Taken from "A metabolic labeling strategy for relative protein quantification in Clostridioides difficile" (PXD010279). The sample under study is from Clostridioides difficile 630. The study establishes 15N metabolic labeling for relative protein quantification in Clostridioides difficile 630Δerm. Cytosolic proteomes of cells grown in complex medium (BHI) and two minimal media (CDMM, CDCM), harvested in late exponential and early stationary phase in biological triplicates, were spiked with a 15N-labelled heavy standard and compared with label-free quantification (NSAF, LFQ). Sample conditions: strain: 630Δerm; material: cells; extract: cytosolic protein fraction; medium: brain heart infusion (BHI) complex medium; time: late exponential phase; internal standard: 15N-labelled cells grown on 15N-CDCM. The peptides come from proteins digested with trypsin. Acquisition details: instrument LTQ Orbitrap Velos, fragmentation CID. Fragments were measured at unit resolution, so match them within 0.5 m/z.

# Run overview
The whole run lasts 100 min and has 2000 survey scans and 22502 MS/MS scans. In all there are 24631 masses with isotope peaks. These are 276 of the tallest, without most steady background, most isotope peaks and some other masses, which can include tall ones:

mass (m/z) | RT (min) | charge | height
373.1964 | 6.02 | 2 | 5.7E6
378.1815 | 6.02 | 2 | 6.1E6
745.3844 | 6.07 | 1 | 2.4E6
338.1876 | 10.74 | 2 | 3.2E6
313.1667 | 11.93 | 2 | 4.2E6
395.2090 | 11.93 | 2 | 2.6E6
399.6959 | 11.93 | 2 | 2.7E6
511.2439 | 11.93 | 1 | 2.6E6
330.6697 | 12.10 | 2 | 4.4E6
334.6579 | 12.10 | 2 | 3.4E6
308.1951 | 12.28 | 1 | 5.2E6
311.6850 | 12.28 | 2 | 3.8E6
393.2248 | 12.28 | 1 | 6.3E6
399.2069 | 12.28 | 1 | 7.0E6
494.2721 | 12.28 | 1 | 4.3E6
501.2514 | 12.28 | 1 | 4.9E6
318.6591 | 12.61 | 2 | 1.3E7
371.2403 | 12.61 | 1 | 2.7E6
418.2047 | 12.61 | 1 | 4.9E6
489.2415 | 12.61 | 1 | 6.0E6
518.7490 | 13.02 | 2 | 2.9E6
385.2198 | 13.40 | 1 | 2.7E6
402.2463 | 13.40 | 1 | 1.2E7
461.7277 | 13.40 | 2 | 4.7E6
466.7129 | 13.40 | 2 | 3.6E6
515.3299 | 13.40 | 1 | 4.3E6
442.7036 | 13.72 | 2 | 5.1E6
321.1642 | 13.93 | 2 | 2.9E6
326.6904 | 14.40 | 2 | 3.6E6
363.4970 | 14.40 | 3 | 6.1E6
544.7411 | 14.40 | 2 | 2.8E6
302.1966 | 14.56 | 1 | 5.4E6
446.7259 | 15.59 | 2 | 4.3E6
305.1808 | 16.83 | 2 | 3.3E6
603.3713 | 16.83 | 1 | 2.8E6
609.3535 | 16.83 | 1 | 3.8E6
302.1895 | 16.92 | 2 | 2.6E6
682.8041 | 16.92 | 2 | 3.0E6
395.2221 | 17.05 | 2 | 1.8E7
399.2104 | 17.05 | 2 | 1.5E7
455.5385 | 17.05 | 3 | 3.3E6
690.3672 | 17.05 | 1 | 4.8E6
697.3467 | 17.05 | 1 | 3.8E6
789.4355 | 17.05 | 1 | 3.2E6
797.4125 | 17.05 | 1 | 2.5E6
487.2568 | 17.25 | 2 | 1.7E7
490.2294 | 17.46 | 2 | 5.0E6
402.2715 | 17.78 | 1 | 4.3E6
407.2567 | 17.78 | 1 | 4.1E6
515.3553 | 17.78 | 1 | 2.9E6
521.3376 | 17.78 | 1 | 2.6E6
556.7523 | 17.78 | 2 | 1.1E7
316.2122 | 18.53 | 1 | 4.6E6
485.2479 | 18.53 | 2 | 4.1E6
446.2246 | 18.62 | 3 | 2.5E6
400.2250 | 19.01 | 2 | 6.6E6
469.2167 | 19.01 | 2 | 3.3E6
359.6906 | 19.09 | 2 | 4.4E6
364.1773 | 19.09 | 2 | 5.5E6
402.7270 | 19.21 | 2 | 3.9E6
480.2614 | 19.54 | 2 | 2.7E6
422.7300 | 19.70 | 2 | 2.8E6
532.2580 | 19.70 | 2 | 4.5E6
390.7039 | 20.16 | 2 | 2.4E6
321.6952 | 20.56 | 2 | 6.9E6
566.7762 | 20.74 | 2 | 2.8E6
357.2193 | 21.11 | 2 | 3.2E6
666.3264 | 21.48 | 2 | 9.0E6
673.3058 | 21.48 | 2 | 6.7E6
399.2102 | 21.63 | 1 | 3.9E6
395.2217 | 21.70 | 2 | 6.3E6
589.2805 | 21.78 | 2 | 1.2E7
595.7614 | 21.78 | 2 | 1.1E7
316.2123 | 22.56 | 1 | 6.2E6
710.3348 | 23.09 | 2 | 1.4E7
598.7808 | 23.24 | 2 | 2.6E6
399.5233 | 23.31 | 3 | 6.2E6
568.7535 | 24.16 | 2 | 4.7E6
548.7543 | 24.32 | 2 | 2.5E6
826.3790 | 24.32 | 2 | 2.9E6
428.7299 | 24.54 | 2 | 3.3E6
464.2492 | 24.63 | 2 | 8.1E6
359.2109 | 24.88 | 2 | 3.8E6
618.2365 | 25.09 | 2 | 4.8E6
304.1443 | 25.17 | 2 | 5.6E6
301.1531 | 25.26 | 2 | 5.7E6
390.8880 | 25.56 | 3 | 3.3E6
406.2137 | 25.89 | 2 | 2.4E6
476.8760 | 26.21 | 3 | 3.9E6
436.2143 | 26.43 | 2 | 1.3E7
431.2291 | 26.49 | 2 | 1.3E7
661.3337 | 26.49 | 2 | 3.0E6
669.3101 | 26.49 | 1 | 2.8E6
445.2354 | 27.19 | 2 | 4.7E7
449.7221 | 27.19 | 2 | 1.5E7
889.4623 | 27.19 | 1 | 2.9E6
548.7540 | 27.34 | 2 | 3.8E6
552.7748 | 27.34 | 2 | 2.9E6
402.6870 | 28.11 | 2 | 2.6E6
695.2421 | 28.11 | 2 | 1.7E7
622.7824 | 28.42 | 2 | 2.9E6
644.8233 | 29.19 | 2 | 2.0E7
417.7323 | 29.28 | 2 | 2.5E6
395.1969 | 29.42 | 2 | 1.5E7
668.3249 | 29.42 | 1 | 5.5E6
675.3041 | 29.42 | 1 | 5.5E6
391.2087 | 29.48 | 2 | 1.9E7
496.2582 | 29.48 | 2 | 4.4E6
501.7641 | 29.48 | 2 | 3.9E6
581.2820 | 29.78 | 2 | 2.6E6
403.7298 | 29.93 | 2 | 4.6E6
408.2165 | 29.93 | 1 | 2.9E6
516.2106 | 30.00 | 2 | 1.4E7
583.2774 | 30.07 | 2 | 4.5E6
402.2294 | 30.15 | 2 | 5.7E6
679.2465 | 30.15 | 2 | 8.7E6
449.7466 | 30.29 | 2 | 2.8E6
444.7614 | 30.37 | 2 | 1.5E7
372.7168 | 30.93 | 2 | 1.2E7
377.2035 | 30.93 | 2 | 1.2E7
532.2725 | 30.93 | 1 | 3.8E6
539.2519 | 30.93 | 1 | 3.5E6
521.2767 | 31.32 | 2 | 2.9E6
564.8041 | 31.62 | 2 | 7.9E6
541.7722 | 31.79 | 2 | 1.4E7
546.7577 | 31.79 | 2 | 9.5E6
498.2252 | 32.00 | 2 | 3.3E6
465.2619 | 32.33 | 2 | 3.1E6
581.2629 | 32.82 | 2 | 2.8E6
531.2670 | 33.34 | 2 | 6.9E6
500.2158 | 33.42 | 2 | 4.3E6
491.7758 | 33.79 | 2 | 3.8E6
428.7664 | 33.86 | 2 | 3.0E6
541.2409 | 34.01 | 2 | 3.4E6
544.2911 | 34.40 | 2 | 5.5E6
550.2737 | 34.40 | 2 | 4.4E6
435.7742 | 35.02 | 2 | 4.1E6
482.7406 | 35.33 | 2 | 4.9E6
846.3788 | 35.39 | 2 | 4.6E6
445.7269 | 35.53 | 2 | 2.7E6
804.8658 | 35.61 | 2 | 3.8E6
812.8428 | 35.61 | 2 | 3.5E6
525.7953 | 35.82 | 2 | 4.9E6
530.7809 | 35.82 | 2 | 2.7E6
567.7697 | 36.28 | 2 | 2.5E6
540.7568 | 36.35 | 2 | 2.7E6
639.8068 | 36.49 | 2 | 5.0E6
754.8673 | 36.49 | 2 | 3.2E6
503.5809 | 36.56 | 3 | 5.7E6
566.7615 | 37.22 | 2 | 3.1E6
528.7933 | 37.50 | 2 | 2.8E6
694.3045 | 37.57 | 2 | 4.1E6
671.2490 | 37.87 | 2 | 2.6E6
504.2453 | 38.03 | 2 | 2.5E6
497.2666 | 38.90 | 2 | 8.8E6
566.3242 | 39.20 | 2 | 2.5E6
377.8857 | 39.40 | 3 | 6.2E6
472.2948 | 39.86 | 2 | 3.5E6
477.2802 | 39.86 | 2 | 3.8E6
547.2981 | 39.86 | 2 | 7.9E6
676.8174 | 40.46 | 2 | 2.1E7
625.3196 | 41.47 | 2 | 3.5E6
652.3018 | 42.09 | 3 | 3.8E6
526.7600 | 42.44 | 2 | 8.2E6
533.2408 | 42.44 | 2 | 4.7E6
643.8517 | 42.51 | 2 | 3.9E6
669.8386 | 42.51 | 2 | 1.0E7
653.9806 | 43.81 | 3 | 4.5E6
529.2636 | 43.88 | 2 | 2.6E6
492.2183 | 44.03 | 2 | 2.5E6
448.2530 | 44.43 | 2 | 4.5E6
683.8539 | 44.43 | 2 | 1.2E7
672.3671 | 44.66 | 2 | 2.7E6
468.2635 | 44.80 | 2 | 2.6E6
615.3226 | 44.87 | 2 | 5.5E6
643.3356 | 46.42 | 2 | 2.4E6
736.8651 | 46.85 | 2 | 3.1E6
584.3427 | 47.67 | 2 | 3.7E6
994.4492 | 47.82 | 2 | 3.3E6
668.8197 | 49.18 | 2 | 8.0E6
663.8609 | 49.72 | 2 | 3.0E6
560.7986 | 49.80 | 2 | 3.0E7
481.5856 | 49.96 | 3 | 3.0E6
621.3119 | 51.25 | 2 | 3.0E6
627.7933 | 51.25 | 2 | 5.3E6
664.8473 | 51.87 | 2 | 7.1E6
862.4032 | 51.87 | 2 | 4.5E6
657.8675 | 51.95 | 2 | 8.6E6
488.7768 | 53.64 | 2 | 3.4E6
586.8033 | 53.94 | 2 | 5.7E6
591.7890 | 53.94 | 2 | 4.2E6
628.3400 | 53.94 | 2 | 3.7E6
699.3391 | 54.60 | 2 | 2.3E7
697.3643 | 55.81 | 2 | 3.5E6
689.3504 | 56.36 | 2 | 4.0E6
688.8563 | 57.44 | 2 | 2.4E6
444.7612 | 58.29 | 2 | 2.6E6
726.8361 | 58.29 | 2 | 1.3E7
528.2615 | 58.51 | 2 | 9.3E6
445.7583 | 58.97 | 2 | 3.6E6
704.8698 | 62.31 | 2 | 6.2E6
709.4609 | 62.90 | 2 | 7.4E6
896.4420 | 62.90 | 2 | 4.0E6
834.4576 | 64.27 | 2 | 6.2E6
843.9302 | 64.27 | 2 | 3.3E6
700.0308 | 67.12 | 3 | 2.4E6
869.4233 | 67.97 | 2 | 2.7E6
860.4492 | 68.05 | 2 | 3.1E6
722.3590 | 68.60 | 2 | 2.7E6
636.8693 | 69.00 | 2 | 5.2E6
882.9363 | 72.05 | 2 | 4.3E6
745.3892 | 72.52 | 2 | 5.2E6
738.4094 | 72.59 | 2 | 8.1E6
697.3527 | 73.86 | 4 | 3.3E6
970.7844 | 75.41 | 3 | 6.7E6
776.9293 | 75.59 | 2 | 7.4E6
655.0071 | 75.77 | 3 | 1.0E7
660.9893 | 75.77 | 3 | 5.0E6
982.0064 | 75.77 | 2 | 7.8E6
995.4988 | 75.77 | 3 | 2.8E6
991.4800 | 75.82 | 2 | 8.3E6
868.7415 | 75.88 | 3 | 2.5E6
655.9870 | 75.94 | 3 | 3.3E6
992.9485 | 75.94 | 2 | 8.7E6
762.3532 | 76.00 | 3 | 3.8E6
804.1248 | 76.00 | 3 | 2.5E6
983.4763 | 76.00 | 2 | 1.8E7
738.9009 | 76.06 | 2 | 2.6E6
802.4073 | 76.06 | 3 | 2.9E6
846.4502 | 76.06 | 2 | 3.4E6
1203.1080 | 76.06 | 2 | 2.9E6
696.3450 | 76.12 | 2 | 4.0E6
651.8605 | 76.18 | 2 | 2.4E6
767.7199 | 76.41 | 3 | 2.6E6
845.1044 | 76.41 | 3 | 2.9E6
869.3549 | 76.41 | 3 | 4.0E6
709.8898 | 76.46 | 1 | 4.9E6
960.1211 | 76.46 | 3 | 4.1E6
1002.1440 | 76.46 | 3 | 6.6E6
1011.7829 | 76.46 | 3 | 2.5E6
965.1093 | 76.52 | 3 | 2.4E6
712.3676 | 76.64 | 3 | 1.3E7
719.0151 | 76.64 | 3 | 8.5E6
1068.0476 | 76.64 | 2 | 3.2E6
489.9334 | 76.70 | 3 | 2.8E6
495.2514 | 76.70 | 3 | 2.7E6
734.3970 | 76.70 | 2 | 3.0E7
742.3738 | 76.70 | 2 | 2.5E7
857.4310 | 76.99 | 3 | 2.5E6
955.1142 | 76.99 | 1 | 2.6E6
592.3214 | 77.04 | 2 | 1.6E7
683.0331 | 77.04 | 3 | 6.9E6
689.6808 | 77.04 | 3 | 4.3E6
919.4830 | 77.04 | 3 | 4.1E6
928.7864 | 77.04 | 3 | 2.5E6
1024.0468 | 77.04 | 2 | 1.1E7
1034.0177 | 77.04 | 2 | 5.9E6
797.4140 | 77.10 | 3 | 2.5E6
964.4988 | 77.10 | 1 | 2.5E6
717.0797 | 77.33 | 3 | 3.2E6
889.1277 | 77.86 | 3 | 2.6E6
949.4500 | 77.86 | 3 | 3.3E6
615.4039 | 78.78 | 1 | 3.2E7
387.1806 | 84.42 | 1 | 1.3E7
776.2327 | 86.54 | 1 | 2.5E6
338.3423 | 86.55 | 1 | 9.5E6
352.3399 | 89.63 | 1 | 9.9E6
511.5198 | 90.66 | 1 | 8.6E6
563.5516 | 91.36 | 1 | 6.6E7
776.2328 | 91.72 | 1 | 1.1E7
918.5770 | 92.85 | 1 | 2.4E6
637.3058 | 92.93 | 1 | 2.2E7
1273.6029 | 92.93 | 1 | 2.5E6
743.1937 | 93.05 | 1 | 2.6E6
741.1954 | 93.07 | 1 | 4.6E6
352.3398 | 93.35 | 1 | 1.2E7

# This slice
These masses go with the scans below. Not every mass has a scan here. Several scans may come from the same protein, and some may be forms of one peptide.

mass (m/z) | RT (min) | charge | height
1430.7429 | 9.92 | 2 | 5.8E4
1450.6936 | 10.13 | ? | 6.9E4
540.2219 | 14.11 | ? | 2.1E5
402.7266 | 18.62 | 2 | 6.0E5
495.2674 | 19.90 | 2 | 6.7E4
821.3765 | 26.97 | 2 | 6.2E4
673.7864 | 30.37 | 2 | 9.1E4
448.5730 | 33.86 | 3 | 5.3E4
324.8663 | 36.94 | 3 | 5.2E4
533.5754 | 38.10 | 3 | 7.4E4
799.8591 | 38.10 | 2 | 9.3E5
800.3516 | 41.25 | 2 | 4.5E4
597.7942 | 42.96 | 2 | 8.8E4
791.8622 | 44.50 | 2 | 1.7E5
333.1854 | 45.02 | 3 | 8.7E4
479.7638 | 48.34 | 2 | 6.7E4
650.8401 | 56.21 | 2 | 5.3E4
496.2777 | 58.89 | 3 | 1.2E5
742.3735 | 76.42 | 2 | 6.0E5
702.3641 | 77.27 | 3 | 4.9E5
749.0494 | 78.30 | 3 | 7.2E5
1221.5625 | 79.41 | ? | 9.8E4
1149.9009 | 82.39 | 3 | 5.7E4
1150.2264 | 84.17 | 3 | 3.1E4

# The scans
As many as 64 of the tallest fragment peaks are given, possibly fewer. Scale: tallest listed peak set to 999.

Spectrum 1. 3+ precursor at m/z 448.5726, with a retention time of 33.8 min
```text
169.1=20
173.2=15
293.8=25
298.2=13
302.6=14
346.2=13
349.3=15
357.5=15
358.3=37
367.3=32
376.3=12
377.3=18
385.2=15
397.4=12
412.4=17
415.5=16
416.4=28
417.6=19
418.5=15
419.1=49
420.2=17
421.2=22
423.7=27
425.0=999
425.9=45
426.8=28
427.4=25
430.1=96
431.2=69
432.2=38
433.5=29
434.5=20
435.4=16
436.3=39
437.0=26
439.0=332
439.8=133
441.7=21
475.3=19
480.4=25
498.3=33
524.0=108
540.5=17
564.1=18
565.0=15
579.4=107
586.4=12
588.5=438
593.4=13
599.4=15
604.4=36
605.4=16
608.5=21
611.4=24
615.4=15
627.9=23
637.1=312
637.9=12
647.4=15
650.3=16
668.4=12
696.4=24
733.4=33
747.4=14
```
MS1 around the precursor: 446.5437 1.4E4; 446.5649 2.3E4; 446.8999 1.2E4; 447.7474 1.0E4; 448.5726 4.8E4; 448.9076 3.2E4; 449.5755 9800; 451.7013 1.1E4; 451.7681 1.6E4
Annotated peaks: 604.4 y5+, 733.4 y6+ +E, 423.7 y7++ +I, 524.0 y9++ +SL, 588.5 y10++ +E, 637.1 y11++ +P, 425.0 y11+++, 169.1 b2+ +AP, 498.3 b5+ +ESL, 611.4 b6+ +I, 579.4 y10-H2O++, 605.4 y5+ 13C
Assignment: APESLIEEEKAK
Posterior probability: 99%
Could also be: nothing close
Protein: Valine--tRNA ligase (valS, Q180A1)

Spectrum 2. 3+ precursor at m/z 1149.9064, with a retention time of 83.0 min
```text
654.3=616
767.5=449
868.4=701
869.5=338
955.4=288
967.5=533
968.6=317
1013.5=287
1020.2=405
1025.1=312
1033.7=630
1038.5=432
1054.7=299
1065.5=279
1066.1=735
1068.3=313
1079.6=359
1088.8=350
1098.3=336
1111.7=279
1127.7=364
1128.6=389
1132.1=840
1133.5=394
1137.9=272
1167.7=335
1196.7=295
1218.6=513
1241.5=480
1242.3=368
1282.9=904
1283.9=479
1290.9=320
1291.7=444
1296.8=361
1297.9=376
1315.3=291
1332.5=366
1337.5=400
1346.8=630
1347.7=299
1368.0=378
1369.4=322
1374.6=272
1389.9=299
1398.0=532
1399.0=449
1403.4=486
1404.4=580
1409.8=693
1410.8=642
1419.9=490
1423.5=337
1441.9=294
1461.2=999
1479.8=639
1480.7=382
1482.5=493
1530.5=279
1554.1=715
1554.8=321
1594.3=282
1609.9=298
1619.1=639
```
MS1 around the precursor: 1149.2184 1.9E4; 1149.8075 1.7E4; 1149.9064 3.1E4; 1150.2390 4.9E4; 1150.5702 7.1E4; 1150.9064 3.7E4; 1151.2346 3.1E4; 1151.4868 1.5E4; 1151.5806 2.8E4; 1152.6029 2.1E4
Annotated peaks: 654.3 y5+, 767.5 y6+ +L, 868.4 y7+ +T, 967.5 y8+ +V, 1038.5 y9+ +A, 1167.7 y10+ +E, 1296.8 y11+ +E, 1409.8 y12+ +I, 1609.9 y14+ +SI, 1033.7 y18++, 1218.6 y21++ +QIQ, 1282.9 y22++ +E, 1346.8 y23++ +Q, 1403.4 y24++ +L, 1461.2 y25++ +D, 1554.1 y27++ +GE, 1013.5 b9+, 1020.2 b18++, 1241.5 b22++, 1290.9 b23++ +V, 1398.0 b25++ +TL, 1594.3 b28++ +YTQ, 1196.7 b21-H2O++, 1441.9 a13+, 869.5 y7+ 13C, 968.6 y8+ 13C, 1410.8 y12+ 13C
Assignment: VLEGEDLQEQIQSMTHSIIEEAVTLYTQDK
Posterior probability: 90%
Could also be: nothing close
Protein: Protein translocase subunit SecA 1 (secA1, Q18CN0)

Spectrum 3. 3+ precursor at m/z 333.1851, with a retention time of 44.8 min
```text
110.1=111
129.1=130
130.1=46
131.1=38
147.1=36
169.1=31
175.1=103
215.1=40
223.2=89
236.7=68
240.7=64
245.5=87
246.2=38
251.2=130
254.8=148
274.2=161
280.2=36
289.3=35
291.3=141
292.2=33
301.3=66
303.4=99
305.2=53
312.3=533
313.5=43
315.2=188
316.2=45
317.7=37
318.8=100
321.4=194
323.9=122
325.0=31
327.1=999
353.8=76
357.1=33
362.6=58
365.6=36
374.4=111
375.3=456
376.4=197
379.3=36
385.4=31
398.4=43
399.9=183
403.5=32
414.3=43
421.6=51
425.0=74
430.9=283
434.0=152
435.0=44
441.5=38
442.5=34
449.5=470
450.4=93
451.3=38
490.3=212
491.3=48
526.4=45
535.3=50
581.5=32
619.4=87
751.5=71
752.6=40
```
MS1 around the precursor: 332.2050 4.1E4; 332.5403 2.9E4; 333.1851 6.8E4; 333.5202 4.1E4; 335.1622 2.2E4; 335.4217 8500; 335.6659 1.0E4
Annotated peaks: 175.1 y1+ +R, 274.2 y2+ +V, 375.3 y3+ +T, 490.3 y4+ +D, 619.4 y5+ +E, 374.4 y6++ +K, 430.9 y7++ +I, 251.2 b2+ +HI, 379.3 b3+ +K, 254.8 b4++ +E, 312.3 b5++ +D, 303.4 b5-H2O++, 223.2 a2+, 245.5 y4++ or b4-H2O++, 327.1 p-H2O+++, 110.1 imm. H
Assignment: HIKEDTVR
Posterior probability: 99%
Could also be: nothing close
Protein: Protein translocase subunit SecA 1 (secA1, Q18CN0)

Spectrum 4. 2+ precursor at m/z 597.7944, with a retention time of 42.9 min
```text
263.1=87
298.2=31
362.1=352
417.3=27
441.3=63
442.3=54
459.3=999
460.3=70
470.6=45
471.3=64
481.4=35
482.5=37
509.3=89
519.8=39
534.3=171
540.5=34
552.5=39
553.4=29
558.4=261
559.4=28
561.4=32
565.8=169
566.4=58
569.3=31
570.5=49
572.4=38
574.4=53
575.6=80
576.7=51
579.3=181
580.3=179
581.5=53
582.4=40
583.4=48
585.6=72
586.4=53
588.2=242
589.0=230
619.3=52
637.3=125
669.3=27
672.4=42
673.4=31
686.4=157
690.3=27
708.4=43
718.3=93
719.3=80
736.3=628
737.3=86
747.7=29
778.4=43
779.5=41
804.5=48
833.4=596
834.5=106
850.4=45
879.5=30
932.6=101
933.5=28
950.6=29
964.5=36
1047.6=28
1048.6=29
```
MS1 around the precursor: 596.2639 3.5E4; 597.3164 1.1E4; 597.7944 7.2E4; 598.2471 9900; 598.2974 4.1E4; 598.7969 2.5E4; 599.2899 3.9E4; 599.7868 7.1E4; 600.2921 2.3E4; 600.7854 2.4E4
Annotated peaks: 459.3 y4+, 558.4 y5+ +V, 686.4 y6+ +Q, 833.4 y7+ +F, 932.6 y8+ +V, 1047.6 y9+ +D, 263.1 b2+ +M[Oxidation]D, 509.3 b4+ +VF, 637.3 b5+ +Q, 736.3 b6+ +V, 1048.6 b9+ +PTN, 441.3 y4-H2O+, 669.3 y6-NH3+, 619.3 b5-H2O+, 718.3 b6-H2O+, 362.1 b3+ or y3+, 460.3 y4+ 13C, 559.4 y5+ 13C, 737.3 b6+ 13C, 834.5 y7+ 13C, 933.5 y8+ 13C
Assignment: M[Oxidation]DVFQVPTNK
Posterior probability: 99%
Could also be: nothing close
Protein: Protein translocase subunit SecA 1 (secA1, Q18CN0)

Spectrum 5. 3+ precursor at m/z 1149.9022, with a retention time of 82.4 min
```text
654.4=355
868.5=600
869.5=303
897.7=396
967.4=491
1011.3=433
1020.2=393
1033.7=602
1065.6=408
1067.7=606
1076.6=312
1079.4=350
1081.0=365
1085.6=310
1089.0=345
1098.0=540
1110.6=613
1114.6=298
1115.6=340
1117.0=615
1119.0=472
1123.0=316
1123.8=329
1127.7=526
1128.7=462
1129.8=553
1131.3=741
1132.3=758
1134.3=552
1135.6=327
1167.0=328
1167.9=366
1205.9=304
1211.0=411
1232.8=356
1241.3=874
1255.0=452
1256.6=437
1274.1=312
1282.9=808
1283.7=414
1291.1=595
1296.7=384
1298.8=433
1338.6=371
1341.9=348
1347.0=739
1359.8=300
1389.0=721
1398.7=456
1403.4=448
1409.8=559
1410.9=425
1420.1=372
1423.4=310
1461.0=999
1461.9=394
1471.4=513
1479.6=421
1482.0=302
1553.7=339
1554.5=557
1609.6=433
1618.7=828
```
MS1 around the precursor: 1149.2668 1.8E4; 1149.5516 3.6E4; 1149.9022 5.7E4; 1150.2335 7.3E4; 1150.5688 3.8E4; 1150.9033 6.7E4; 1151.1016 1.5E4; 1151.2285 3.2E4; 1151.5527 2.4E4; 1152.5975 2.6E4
The same precursor as scan 2. Recurring here: that scan's y11+, y12+, y18++, y22++, y23++, y24++, y25++ and y27++.
Annotated peaks: 654.4 y5+, 868.5 y7+ +TL, 967.4 y8+ +V, 1296.7 y11+ +EEA, 1409.8 y12+ +I, 1033.7 y18++, 1098.0 y19++ +Q, 1282.9 y22++ +EQI, 1347.0 y23++ +Q, 1403.4 y24++ +L, 1461.0 y25++ +D, 1553.7 y27++ +GE, 1618.7 y28++ +E, 1020.2 b18++, 1076.6 b19++ +I, 1205.9 b21++ +EE, 1241.3 b22++ +A, 1291.1 b23++ +V, 1479.6 b26++ +TLY, 869.5 y7+ 13C, 1410.9 y12+ 13C
Assignment: VLEGEDLQEQIQSMTHSIIEEAVTLYTQDK
Posterior probability: 99%
Could also be: nothing close
Protein: Protein translocase subunit SecA 1 (secA1, Q18CN0)

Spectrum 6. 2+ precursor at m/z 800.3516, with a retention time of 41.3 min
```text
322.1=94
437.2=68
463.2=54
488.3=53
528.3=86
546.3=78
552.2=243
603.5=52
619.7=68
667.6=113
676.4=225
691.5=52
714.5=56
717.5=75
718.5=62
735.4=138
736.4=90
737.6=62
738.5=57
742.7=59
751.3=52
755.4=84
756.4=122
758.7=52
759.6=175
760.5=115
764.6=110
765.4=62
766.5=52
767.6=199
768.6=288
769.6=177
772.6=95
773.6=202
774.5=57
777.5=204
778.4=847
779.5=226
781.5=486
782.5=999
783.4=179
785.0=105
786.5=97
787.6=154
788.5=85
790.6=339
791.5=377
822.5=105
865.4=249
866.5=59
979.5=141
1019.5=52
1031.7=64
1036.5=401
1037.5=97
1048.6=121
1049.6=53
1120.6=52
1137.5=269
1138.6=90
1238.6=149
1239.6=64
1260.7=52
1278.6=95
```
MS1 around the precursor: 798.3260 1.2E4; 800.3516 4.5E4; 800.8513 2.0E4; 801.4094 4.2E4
Annotated peaks: 322.1 y2+ +M[Oxidation]R, 437.2 y3+ +D, 552.2 y4+ +N[Deamidated], 778.4 y6+ +PE, 865.4 y7+ +S, 979.5 y8+ +N, 1036.5 y9+ +G, 1137.5 y10+ +T, 1238.6 y11+ +T, 676.4 y12++ +L, 463.2 b4+, 735.4 b7+ +TGN, 822.5 b8+ +S, 1048.6 b10+ +PE, 1278.6 b12+ +N[Deamidated]D, 1019.5 y9-NH3+, 1120.6 y10-NH3+, 546.3 b5-H2O+, 603.5 b6-H2O+, 717.5 b7-H2O+, 1031.7 b10-NH3+, 1260.7 b12-H2O+, 791.5 p-H2O++, 779.5 y6+ 13C, 866.5 y7+ 13C, 1037.5 y9+ 13C, 1049.6 b10+ 13C, 1138.6 y10+ 13C, 1239.6 y11+ 13C
Assignment: FTLTTGNSPEN[Deamidated]DM[Oxidation]R
Posterior probability: 98%
Could also be: nothing close
Protein: Valine--tRNA ligase (valS, Q180A1)

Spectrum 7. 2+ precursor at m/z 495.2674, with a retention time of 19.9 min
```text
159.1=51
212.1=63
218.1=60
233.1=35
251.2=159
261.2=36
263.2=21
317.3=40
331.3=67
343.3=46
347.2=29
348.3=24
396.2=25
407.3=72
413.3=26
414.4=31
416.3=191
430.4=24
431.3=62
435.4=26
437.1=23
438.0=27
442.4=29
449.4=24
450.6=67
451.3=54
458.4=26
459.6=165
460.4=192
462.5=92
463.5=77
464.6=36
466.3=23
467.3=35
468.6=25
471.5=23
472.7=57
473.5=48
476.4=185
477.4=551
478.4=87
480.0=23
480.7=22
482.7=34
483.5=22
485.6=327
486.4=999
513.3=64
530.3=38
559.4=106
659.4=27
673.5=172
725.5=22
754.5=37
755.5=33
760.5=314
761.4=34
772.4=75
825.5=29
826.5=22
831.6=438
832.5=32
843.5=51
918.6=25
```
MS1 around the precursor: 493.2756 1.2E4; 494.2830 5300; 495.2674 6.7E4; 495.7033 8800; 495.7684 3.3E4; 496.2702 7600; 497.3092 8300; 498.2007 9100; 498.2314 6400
Annotated peaks: 218.1 y2+ +AK, 331.3 y3+ +I, 460.4 y4+ +E, 559.4 y5+ +V, 673.5 y6+ +N, 760.5 y7+ +S, 831.6 y8+ +A, 416.3 y8++, 918.6 y9+ +S, 159.1 b2+ +AS, 317.3 b4+ +AS, 431.3 b5+ +N, 530.3 b6+ +V, 659.4 b7+ +E, 772.4 b8+ +I, 843.5 b9+ +A, 442.4 y4-H2O+, 212.1 b3-H2O+, 413.3 b5-H2O+, 513.3 b6-NH3+, 754.5 b8-H2O+, 825.5 b9-H2O+, 486.4 p-H2O++, 761.4 y7+ 13C, 832.5 y8+ 13C
Assignment: ASASNVEIAK
Posterior probability: 99%
Could also be: nothing close
Protein: Valine--tRNA ligase (valS, Q180A1)

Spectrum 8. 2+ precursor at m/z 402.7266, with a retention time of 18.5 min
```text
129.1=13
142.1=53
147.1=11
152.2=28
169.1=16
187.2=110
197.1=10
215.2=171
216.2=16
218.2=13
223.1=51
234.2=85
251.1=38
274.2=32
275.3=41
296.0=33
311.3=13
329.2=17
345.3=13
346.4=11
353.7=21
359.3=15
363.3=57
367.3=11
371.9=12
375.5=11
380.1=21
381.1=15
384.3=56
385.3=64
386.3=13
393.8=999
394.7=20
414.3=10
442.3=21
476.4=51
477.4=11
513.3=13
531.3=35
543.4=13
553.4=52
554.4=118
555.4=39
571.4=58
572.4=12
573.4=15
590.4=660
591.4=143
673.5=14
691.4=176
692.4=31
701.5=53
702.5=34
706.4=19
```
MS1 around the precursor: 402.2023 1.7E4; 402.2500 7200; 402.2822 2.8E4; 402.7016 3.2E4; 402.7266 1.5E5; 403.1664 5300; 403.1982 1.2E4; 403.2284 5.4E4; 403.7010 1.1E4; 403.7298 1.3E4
Annotated peaks: 234.2 y2+ +SK, 363.3 y3+ +E, 476.4 y4+ +L, 590.4 y5+ +N, 691.4 y6+ +T, 215.2 b2+ +LT, 442.3 b4+ +NL, 571.4 b5+ +E, 553.4 b5-H2O+, 554.4 b5-NH3+, 187.2 a2+, 393.8 p-H2O++, 477.4 y4+ 13C, 555.4 b5-NH3+ 13C, 591.4 y5+ 13C, 692.4 y6+ 13C
Assignment: LTNLESK
Posterior probability: 99%
Could also be: nothing close
Protein: Valine--tRNA ligase (valS, Q180A1)

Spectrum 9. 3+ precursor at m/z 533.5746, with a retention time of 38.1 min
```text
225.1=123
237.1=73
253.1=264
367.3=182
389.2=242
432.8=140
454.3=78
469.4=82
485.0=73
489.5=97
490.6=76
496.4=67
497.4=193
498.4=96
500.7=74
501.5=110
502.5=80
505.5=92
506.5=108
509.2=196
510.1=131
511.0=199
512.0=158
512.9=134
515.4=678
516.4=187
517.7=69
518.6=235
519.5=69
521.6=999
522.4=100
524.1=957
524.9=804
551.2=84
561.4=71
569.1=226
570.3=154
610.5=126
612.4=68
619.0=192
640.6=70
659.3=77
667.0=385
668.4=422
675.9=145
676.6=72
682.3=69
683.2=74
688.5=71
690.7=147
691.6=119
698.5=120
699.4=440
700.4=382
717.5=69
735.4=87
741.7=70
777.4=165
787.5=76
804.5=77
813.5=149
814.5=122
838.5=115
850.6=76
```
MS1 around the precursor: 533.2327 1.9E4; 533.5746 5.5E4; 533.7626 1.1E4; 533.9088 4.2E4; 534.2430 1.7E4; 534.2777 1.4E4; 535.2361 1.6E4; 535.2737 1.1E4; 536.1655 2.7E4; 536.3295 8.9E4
Annotated peaks: 551.2 y4+, 777.4 y6+ +PE, 389.2 y6++, 432.8 y7++ +S, 518.6 y9++ +GN, 569.1 y10++ +T, 675.9 y12++ +LT, 735.4 b7+
Assignment: FTLTTGNSPENDM[Oxidation]R
Posterior probability: 99%
Could also be: nothing close
Protein: Valine--tRNA ligase (valS, Q180A1)

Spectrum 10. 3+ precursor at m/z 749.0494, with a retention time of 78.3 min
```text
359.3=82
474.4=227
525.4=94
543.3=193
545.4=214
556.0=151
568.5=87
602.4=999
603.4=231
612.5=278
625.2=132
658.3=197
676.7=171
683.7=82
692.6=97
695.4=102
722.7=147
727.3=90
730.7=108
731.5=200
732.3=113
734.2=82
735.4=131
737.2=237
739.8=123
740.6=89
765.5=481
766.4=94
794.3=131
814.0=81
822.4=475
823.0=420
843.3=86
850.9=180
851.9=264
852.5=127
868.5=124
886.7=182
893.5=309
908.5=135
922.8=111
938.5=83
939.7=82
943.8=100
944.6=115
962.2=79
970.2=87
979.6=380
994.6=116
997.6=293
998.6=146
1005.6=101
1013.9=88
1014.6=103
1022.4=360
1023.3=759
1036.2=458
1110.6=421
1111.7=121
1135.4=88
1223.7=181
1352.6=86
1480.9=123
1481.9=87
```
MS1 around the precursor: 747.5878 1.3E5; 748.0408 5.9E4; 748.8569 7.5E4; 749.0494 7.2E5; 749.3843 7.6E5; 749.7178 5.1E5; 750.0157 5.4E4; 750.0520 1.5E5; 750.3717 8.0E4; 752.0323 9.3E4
Annotated peaks: 359.3 y3+ +ALR, 474.4 y4+ +D, 545.4 y5+ +A, 602.4 y6+ +G, 765.5 y7+ +Y, 893.5 y8+ +Q, 1022.4 y9+ +E, 568.5 y10++ +I, 625.2 y11++ +I, 794.3 y14++ +PLE, 851.9 y15++ +D, 908.5 y16++ +I, 994.6 y18++ +N[Deamidated]G, 1023.3 y19++ +G, 543.3 b6+, 658.3 b7+ +D, 868.5 b9+ +PL, 997.6 b10+ +E, 1110.6 b11+ +I, 556.0 b11++, 1223.7 b12+ +I, 612.5 b12++, 1352.6 b13+ +E, 1480.9 b14+ +Q, 822.4 b15++ +Y, 850.9 b16++ +G, 886.7 b17++ +A, 979.6 b19++ +DA, 1036.2 b20++ +L, 525.4 b6-H2O+, 603.4 y6+ 13C, 766.4 y7+ 13C, 998.6 b10+ 13C, 1111.7 b11+ 13C, 1481.9 b14+ 13C
Assignment: SLGN[Deamidated]GIDPLEIIEQYGADALR
Posterior probability: 95%
Could also be: nothing close
Protein: Valine--tRNA ligase (valS, Q180A1)

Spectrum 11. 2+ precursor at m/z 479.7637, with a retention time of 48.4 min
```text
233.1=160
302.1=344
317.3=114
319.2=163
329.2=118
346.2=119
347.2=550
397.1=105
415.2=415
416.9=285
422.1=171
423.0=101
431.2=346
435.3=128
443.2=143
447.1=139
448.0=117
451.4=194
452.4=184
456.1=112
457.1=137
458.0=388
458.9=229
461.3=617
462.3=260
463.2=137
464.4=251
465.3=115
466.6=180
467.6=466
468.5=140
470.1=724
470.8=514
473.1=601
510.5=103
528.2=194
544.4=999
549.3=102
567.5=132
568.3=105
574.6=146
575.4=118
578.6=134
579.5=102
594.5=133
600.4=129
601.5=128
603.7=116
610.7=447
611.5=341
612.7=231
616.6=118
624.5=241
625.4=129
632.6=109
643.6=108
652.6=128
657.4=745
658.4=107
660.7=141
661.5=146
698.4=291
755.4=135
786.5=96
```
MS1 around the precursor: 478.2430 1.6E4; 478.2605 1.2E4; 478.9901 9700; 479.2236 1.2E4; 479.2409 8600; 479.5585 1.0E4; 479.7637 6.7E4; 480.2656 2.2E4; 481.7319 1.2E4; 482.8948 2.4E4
Annotated peaks: 317.3 y3+ +IGK, 431.2 y4+ +N, 544.4 y5+ +L, 657.4 y6+ +I, 329.2 y6++, 786.5 y7+ +E, 302.1 b3+ +DGE, 415.2 b4+ +I, 528.2 b5+ +L, 755.4 b7+ +NI, 658.4 y6+ 13C
Assignment: DGEILNIGK
Posterior probability: 99%
Could also be: nothing close
Protein: Anaerobic nitric oxide reductase flavorubredoxin (FlRd) (FlavoRb) (norV, Q18B19)

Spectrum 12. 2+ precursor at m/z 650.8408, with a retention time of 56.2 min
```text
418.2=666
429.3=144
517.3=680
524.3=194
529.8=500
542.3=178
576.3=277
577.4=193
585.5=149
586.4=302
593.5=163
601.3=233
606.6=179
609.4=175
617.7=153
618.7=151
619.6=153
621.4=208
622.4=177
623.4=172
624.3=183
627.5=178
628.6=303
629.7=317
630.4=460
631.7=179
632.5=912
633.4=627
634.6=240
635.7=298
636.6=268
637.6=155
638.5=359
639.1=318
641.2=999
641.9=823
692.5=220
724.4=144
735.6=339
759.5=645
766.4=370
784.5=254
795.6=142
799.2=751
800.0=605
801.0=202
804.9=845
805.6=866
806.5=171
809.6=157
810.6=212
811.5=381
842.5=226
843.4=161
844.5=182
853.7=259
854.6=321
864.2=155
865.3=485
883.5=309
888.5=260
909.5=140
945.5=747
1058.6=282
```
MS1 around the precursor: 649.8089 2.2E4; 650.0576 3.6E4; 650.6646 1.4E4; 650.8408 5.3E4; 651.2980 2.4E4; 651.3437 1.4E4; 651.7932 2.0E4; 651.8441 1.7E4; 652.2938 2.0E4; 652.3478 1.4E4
Annotated peaks: 418.2 y3+ +ENR, 517.3 y4+ +V, 630.4 y5+ +I, 759.5 y6+ +E, 888.5 y7+ +E, 945.5 y8+ +G, 1058.6 y9+ +L, 529.8 y9++, 586.4 y10++ +L, 542.3 b5+, 784.5 b7+ +EI, 883.5 b8+ +V, 524.3 b5-H2O+, 766.4 b7-H2O+
Assignment: ELLGEEIVENR
Posterior probability: 99%
Could also be: nothing close
Protein: UPF0597 protein CD630_32320 (CD630_32320, Q17ZX7)

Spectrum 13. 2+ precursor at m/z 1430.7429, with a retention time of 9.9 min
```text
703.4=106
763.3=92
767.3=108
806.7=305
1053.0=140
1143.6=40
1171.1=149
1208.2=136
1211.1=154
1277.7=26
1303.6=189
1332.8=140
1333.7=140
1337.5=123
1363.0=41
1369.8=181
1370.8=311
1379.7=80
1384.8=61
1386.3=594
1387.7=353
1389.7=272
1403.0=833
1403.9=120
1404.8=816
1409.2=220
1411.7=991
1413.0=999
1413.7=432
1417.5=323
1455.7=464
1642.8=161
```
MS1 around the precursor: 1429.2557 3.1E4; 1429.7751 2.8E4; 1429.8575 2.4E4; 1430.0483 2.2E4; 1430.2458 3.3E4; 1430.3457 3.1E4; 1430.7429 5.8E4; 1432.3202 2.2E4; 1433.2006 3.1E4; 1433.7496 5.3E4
Annotated peaks: -
Assignment: no reliable match

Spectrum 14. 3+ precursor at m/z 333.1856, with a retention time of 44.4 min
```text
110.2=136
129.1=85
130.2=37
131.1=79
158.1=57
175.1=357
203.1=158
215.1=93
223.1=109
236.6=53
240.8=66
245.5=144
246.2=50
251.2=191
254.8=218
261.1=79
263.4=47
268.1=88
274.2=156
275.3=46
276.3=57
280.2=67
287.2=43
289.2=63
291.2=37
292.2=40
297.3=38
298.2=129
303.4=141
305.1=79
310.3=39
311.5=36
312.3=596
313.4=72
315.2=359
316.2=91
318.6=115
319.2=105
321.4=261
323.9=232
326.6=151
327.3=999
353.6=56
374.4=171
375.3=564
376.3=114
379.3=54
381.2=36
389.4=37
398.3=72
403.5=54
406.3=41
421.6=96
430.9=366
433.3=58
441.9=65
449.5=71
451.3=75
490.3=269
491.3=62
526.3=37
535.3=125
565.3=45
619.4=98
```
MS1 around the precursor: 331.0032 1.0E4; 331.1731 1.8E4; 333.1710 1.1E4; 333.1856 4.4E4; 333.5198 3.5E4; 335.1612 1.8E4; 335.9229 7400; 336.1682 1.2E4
Same precursor as scan 3 and at about the same time. Recurring here: scan 3's b5++, y1+, y2+, y3+, y4+, y5+, y6++ and y7++.
Annotated peaks: 175.1 y1+ +R, 274.2 y2+ +V, 375.3 y3+ +T, 490.3 y4+ +D, 619.4 y5+ +E, 310.3 y5++, 374.4 y6++ +K, 430.9 y7++ +I, 251.2 b2+ +HI, 379.3 b3+ +K, 254.8 b4++ +E, 312.3 b5++ +D, 158.1 y1-NH3+, 303.4 b5-H2O++, 223.1 a2+, 245.5 y4++ or b4-H2O++, 327.3 p-H2O+++, 110.2 imm. H, 376.3 y3+ 13C
Assignment: HIKEDTVR
Posterior probability: 99%
Could also be: nothing close
Protein: Protein translocase subunit SecA 1 (secA1, Q18CN0)

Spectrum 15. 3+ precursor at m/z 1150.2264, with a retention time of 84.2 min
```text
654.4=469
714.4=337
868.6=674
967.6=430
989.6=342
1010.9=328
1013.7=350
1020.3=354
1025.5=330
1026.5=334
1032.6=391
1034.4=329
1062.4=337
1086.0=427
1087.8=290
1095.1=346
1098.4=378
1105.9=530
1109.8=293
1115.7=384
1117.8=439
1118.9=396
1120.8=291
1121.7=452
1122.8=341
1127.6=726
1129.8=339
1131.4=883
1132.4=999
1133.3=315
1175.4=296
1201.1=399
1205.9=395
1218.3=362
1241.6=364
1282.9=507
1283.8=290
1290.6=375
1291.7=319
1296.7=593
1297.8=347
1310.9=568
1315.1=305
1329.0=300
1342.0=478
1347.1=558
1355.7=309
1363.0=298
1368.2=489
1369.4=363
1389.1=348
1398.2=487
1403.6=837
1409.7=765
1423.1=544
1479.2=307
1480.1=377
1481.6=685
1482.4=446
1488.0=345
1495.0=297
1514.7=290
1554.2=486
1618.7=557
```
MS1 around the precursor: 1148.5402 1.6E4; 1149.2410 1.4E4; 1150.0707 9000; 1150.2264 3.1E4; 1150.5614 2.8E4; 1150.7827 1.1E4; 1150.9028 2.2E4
Against scan 2, this peptide measures about 0.96 Da heavier. The peaks in common include scan 2's b25++, y5+, y7+, y8+, y11+, y12+, y23++ and y27++.
Annotated peaks: 654.4 y5+, 868.6 y7+ +TL, 967.6 y8+ +V, 1296.7 y11+ +EEA, 1409.7 y12+ +I, 1098.4 y19++, 1347.1 y23++, 1554.2 y27++, 1241.6 b22++, 1342.0 b24++ +VT, 1398.2 b25++ +L, 1480.1 b26++ +Y, 1297.8 y11+ 13C
Assignment: VLEGEDLQEQIQ[Deamidated]SMTHSIIEEAVTLYTQDK
Posterior probability: 50%
Could also be: VLEGEDLQEQ[Deamidated]IQSMTHSIIEEAVTLYTQDK [20%]; VLEGEDLQ[Deamidated]EQIQSMTHSIIEEAVTLYTQDK [15%]
The doubt is over which residue is modified.
Protein: Protein translocase subunit SecA 1 (secA1, Q18CN0)

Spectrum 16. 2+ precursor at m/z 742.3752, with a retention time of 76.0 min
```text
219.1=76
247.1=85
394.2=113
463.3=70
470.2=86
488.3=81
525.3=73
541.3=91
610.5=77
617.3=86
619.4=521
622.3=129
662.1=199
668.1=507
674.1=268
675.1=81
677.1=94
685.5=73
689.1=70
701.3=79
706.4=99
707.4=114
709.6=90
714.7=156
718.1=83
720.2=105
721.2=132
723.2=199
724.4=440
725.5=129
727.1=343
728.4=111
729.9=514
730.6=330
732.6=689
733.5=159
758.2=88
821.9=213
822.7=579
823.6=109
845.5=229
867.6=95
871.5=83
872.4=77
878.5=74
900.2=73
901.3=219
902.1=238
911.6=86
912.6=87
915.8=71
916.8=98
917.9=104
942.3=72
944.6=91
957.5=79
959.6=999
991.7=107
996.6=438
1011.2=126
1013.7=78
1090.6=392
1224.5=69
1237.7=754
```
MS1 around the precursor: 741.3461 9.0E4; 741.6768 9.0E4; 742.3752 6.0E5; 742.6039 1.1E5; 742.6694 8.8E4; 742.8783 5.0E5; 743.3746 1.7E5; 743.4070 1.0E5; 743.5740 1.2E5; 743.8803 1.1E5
Annotated peaks: 488.3 y4+, 617.3 y5+ +E, 732.6 y6+ +D, 845.5 y7+ +I, 959.6 y8+ +N, 1090.6 y9+ +M, 1237.7 y10+ +F, 619.4 y10++, 247.1 b2+ +FV, 394.2 b3+ +F, 525.3 b4+ +M, 867.6 b7+ +NID, 996.6 b8+ +E, 1224.5 b10+ +DI, 610.5 y10-H2O++, 622.3 b5-NH3+, 219.1 a2+
Assignment: FVFMNIDEDIIK
Posterior probability: 99%
Could also be: nothing close
Protein: Valine--tRNA ligase (valS, Q180A1)

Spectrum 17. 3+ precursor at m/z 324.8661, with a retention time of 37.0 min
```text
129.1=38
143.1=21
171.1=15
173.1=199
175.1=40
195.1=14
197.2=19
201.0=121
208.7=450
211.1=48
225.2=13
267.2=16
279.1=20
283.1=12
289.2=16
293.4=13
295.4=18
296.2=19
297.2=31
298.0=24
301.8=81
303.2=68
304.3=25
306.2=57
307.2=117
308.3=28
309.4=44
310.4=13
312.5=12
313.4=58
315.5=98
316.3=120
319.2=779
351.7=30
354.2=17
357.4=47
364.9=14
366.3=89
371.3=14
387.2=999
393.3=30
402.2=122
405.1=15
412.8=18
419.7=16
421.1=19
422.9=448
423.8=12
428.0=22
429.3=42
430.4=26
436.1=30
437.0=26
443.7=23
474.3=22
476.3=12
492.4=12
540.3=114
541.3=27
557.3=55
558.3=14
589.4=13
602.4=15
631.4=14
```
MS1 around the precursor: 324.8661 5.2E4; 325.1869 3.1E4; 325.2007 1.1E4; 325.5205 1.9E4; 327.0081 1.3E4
Annotated peaks: 175.1 y1+ +R, 303.2 y2+ +K, 208.7 y3++ +I, 301.8 y5++ +GE, 366.3 y6++ +E, 422.9 y7++ +L, 557.3 b5+, 279.1 b5++, 540.3 b5-NH3+, 319.2 p-H2O+++, 541.3 b5-NH3+ 13C, 558.3 b5+ 13C
Assignment: KLEGEIKR
Posterior probability: 99%
Could also be: nothing close
Protein: Valine--tRNA ligase (valS, Q180A1)

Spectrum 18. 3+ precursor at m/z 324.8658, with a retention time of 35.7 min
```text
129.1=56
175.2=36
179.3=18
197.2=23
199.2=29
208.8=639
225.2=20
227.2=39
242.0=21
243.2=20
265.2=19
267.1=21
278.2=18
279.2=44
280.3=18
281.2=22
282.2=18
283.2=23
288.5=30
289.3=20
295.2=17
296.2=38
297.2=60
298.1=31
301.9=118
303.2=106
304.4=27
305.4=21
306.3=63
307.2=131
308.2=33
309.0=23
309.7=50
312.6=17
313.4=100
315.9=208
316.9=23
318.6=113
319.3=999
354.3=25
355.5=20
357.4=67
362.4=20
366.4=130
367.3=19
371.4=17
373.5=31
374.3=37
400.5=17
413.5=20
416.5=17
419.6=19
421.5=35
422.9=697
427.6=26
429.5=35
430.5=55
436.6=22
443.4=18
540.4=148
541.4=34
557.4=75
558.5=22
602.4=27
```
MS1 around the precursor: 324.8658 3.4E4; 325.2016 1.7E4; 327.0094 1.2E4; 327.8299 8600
Same precursor as scan 17. The peaks in common include scan 17's b5+, y1+, y2+, y3++, y5++, y6++ and y7++.
Annotated peaks: 175.2 y1+ +R, 303.2 y2+ +K, 208.8 y3++ +I, 602.4 y5+ +GE, 301.9 y5++, 366.4 y6++ +E, 422.9 y7++ +L, 557.4 b5+, 540.4 b5-NH3+, 319.3 p-H2O+++, 541.4 b5-NH3+ 13C, 558.5 b5+ 13C
Assignment: KLEGEIKR
Posterior probability: 99%
Could also be: nothing close
Protein: Valine--tRNA ligase (valS, Q180A1)

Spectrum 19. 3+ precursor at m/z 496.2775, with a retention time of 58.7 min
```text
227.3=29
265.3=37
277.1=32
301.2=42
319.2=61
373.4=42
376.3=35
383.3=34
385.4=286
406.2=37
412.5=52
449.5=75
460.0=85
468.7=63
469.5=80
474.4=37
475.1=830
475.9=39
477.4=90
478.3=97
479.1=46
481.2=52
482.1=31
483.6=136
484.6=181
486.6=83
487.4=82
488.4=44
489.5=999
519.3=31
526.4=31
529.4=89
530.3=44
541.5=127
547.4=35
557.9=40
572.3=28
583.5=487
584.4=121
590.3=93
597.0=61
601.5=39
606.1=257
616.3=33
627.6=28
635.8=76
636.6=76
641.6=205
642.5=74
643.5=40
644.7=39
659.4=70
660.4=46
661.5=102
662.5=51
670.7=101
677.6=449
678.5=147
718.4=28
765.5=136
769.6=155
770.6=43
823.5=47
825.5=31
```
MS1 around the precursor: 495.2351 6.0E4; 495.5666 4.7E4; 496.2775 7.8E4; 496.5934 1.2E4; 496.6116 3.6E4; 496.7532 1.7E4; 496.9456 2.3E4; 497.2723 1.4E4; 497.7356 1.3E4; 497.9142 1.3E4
Annotated peaks: 373.4 y3+ +ILK, 601.5 y5+ +ID, 769.6 y7+ +PA, 385.4 y7++, 449.5 y8++ +K, 484.6 y9++ +A, 541.5 y10++ +L, 606.1 y11++ +E, 277.1 b2+ +M[Oxidation]E, 406.2 b3+ +E, 519.3 b4+ +L, 590.3 b5+ +A, 718.4 b6+ +K, 670.7 y12++ or b12++, 770.6 y7+ 13C
Assignment: M[Oxidation]EELAKPAIDILK
Posterior probability: 99%
Could also be: nothing close
Protein: Valine--tRNA ligase (valS, Q180A1)

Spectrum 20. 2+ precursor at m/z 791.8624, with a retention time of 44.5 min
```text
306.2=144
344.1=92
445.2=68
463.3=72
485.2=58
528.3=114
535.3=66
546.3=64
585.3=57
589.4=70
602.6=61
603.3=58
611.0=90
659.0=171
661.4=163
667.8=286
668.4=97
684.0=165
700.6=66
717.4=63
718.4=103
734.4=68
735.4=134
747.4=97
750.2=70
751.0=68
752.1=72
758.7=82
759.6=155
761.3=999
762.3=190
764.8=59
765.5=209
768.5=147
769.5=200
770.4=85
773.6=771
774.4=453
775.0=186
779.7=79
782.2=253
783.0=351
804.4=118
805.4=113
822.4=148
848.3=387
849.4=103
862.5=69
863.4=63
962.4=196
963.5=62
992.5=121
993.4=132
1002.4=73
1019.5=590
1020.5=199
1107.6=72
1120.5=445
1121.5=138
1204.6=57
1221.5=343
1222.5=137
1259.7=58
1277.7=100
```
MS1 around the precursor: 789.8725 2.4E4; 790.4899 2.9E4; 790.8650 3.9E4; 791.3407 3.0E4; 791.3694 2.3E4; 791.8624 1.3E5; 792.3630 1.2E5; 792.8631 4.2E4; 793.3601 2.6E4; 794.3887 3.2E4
Against scan 9, this peptide measures about 15.99 Da lighter. Recurring here: scan 9's b7+. Shifted by that mass, divided by the ion's charge: scan 9's y4+ to 535.3, y6+ to 761.3, y12++ to 667.8.
Annotated peaks: 306.2 y2+ +MR, 535.3 y4+ +ND, 761.3 y6+ +PE, 848.3 y7+ +S, 962.4 y8+ +N, 1019.5 y9+ +G, 1120.5 y10+ +T, 1221.5 y11+ +T, 667.8 y12++ +L, 463.3 b4+, 735.4 b7+ +TGN, 822.4 b8+ +S, 1277.7 b12+, 1002.4 y9-NH3+, 1204.6 y11-NH3+, 344.1 b3-H2O+, 445.2 b4-H2O+, 546.3 b5-H2O+, 717.4 b7-H2O+, 804.4 b8-H2O+, 1259.7 b12-H2O+, 718.4 b7-NH3+ or y13++, 783.0 p-H2O++, 762.3 y6+ 13C, 849.4 y7+ 13C, 963.5 y8+ 13C, 1020.5 y9+ 13C, 1121.5 y10+ 13C, 1222.5 y11+ 13C
Assignment: FTLTTGNSPENDMR
Posterior probability: 99%
Could also be: nothing close
Protein: Valine--tRNA ligase (valS, Q180A1)

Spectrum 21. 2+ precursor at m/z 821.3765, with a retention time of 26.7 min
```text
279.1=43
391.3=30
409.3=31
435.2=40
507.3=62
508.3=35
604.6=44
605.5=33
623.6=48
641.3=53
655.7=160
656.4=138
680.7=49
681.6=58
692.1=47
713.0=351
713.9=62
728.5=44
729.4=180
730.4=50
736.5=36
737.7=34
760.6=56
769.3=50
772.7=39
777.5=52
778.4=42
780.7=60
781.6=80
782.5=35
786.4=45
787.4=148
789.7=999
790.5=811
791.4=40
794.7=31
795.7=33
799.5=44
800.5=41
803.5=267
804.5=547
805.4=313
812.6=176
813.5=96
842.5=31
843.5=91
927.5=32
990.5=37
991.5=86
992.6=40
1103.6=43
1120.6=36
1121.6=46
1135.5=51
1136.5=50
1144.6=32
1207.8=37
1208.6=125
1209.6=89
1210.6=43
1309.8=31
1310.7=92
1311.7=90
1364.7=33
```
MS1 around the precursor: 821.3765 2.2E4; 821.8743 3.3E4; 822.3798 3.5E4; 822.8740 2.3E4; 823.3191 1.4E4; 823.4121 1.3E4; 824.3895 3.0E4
Annotated peaks: -
Assignment: no confident match

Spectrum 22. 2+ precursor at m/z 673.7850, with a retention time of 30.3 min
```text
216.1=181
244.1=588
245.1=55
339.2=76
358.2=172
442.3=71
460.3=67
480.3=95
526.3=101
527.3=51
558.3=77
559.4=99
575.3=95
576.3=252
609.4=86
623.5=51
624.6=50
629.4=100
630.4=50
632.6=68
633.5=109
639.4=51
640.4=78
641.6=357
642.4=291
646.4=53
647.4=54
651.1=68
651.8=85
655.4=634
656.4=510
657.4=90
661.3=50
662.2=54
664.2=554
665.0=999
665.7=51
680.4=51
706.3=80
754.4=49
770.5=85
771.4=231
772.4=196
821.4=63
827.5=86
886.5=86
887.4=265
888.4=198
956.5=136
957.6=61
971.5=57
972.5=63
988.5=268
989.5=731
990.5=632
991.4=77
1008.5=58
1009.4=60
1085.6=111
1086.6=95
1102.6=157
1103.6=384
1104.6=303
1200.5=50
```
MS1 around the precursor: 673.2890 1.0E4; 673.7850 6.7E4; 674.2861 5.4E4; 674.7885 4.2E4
Annotated peaks: 480.3 y4+, 609.4 y5+ +E, 680.4 y6+ +A, 827.5 y7+ +M[Oxidation], 956.5 y8+ +E, 1085.6 y9+ +E, 1200.5 b10+, 662.2 y6-H2O+, 244.1 b2-H2O+, 665.0 p-H2O++, 957.6 y8+ 13C, 1086.6 y9+ 13C
Assignment: M[Oxidation]NEEM[Oxidation]AEYGLK
Posterior probability: 99%
Could also be: nothing close
Protein: UPF0597 protein CD630_32320 (CD630_32320, Q17ZX7)

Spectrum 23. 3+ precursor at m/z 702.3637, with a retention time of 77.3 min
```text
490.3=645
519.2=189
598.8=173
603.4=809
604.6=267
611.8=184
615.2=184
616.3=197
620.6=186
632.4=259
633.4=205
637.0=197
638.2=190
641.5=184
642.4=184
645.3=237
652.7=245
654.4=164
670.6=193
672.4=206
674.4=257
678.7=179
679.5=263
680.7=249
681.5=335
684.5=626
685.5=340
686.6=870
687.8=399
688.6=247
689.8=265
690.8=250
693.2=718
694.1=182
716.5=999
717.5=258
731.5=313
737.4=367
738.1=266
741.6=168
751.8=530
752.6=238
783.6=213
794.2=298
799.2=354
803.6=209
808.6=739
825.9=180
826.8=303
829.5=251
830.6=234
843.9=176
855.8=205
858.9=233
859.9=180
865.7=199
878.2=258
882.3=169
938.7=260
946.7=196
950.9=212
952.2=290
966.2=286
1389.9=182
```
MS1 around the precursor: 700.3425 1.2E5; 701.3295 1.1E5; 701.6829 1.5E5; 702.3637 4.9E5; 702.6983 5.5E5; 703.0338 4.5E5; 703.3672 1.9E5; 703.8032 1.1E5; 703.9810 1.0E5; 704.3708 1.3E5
Annotated peaks: 490.3 y4+, 603.4 y5+ +I, 716.5 y6+ +L, 737.4 y13++, 794.2 y14++ +I, 519.2 b5+, 632.4 b6+ +I, 731.5 b7+ +V, 751.8 b14++, 808.6 b15++ +I, 966.2 b18++ +DEA, 686.6 b13-H2O++, 717.5 y6+ 13C
Assignment: GLNYAIVDEVDSILIDEAR
Posterior probability: 90%
Could also be: nothing close
Protein: Protein translocase subunit SecA 1 (secA1, Q18CN0)

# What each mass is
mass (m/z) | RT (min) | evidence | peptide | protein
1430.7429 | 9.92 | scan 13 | unassigned | -
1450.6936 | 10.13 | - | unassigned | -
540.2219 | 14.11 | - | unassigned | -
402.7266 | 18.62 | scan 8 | LTNLESK | valS
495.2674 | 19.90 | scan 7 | ASASNVEIAK | valS
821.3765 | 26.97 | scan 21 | unassigned | -
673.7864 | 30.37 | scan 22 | M[Oxidation]NEEM[Oxidation]AEYGLK | CD630_32320
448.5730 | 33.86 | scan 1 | APESLIEEEKAK | valS
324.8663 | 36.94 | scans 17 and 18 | KLEGEIKR | valS
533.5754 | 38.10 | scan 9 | FTLTTGNSPENDM[Oxidation]R | valS
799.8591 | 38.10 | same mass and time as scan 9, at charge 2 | FTLTTGNSPENDM[Oxidation]R | valS
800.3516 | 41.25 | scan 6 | FTLTTGNSPEN[Deamidated]DM[Oxidation]R | valS
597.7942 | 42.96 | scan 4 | M[Oxidation]DVFQVPTNK | secA1
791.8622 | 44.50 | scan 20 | FTLTTGNSPENDMR | valS
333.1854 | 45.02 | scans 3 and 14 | HIKEDTVR | secA1
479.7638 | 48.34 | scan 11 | DGEILNIGK | norV
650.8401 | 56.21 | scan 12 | ELLGEEIVENR | CD630_32320
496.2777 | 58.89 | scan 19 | M[Oxidation]EELAKPAIDILK | valS
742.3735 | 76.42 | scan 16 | FVFMNIDEDIIK | valS
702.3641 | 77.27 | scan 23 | GLNYAIVDEVDSILIDEAR | secA1
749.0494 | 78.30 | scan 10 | SLGN[Deamidated]GIDPLEIIEQYGADALR | valS
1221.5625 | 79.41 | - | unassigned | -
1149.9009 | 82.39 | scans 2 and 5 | VLEGEDLQEQIQSMTHSIIEEAVTLYTQDK | secA1
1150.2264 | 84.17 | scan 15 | VLEGEDLQEQIQ[Deamidated]SMTHSIIEEAVTLYTQDK (site uncertain) | secA1

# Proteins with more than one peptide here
- Scans 1, 6, 7, 8, 9, 10, 16, 17, 18, 19 and 20: 8 peptides of Valine--tRNA ligase (valS, Q180A1). These scans cover residues 367-379, 531-565, 587-598, 782-791, 833-840, 854-865 and 880-886 of its 888 residues.
- Scans 2, 3, 4, 5, 14, 15 and 23: 4 peptides of Protein translocase subunit SecA 1 (secA1, Q18CN0). These scans cover residues 200-218, 386-395, 677-706 and 822-829 of its 891 residues.
- Scans 12 and 22: 2 peptides of UPF0597 protein CD630_32320 (CD630_32320, Q17ZX7). These scans cover residues 29-39 and 198-208 of its 427 residues.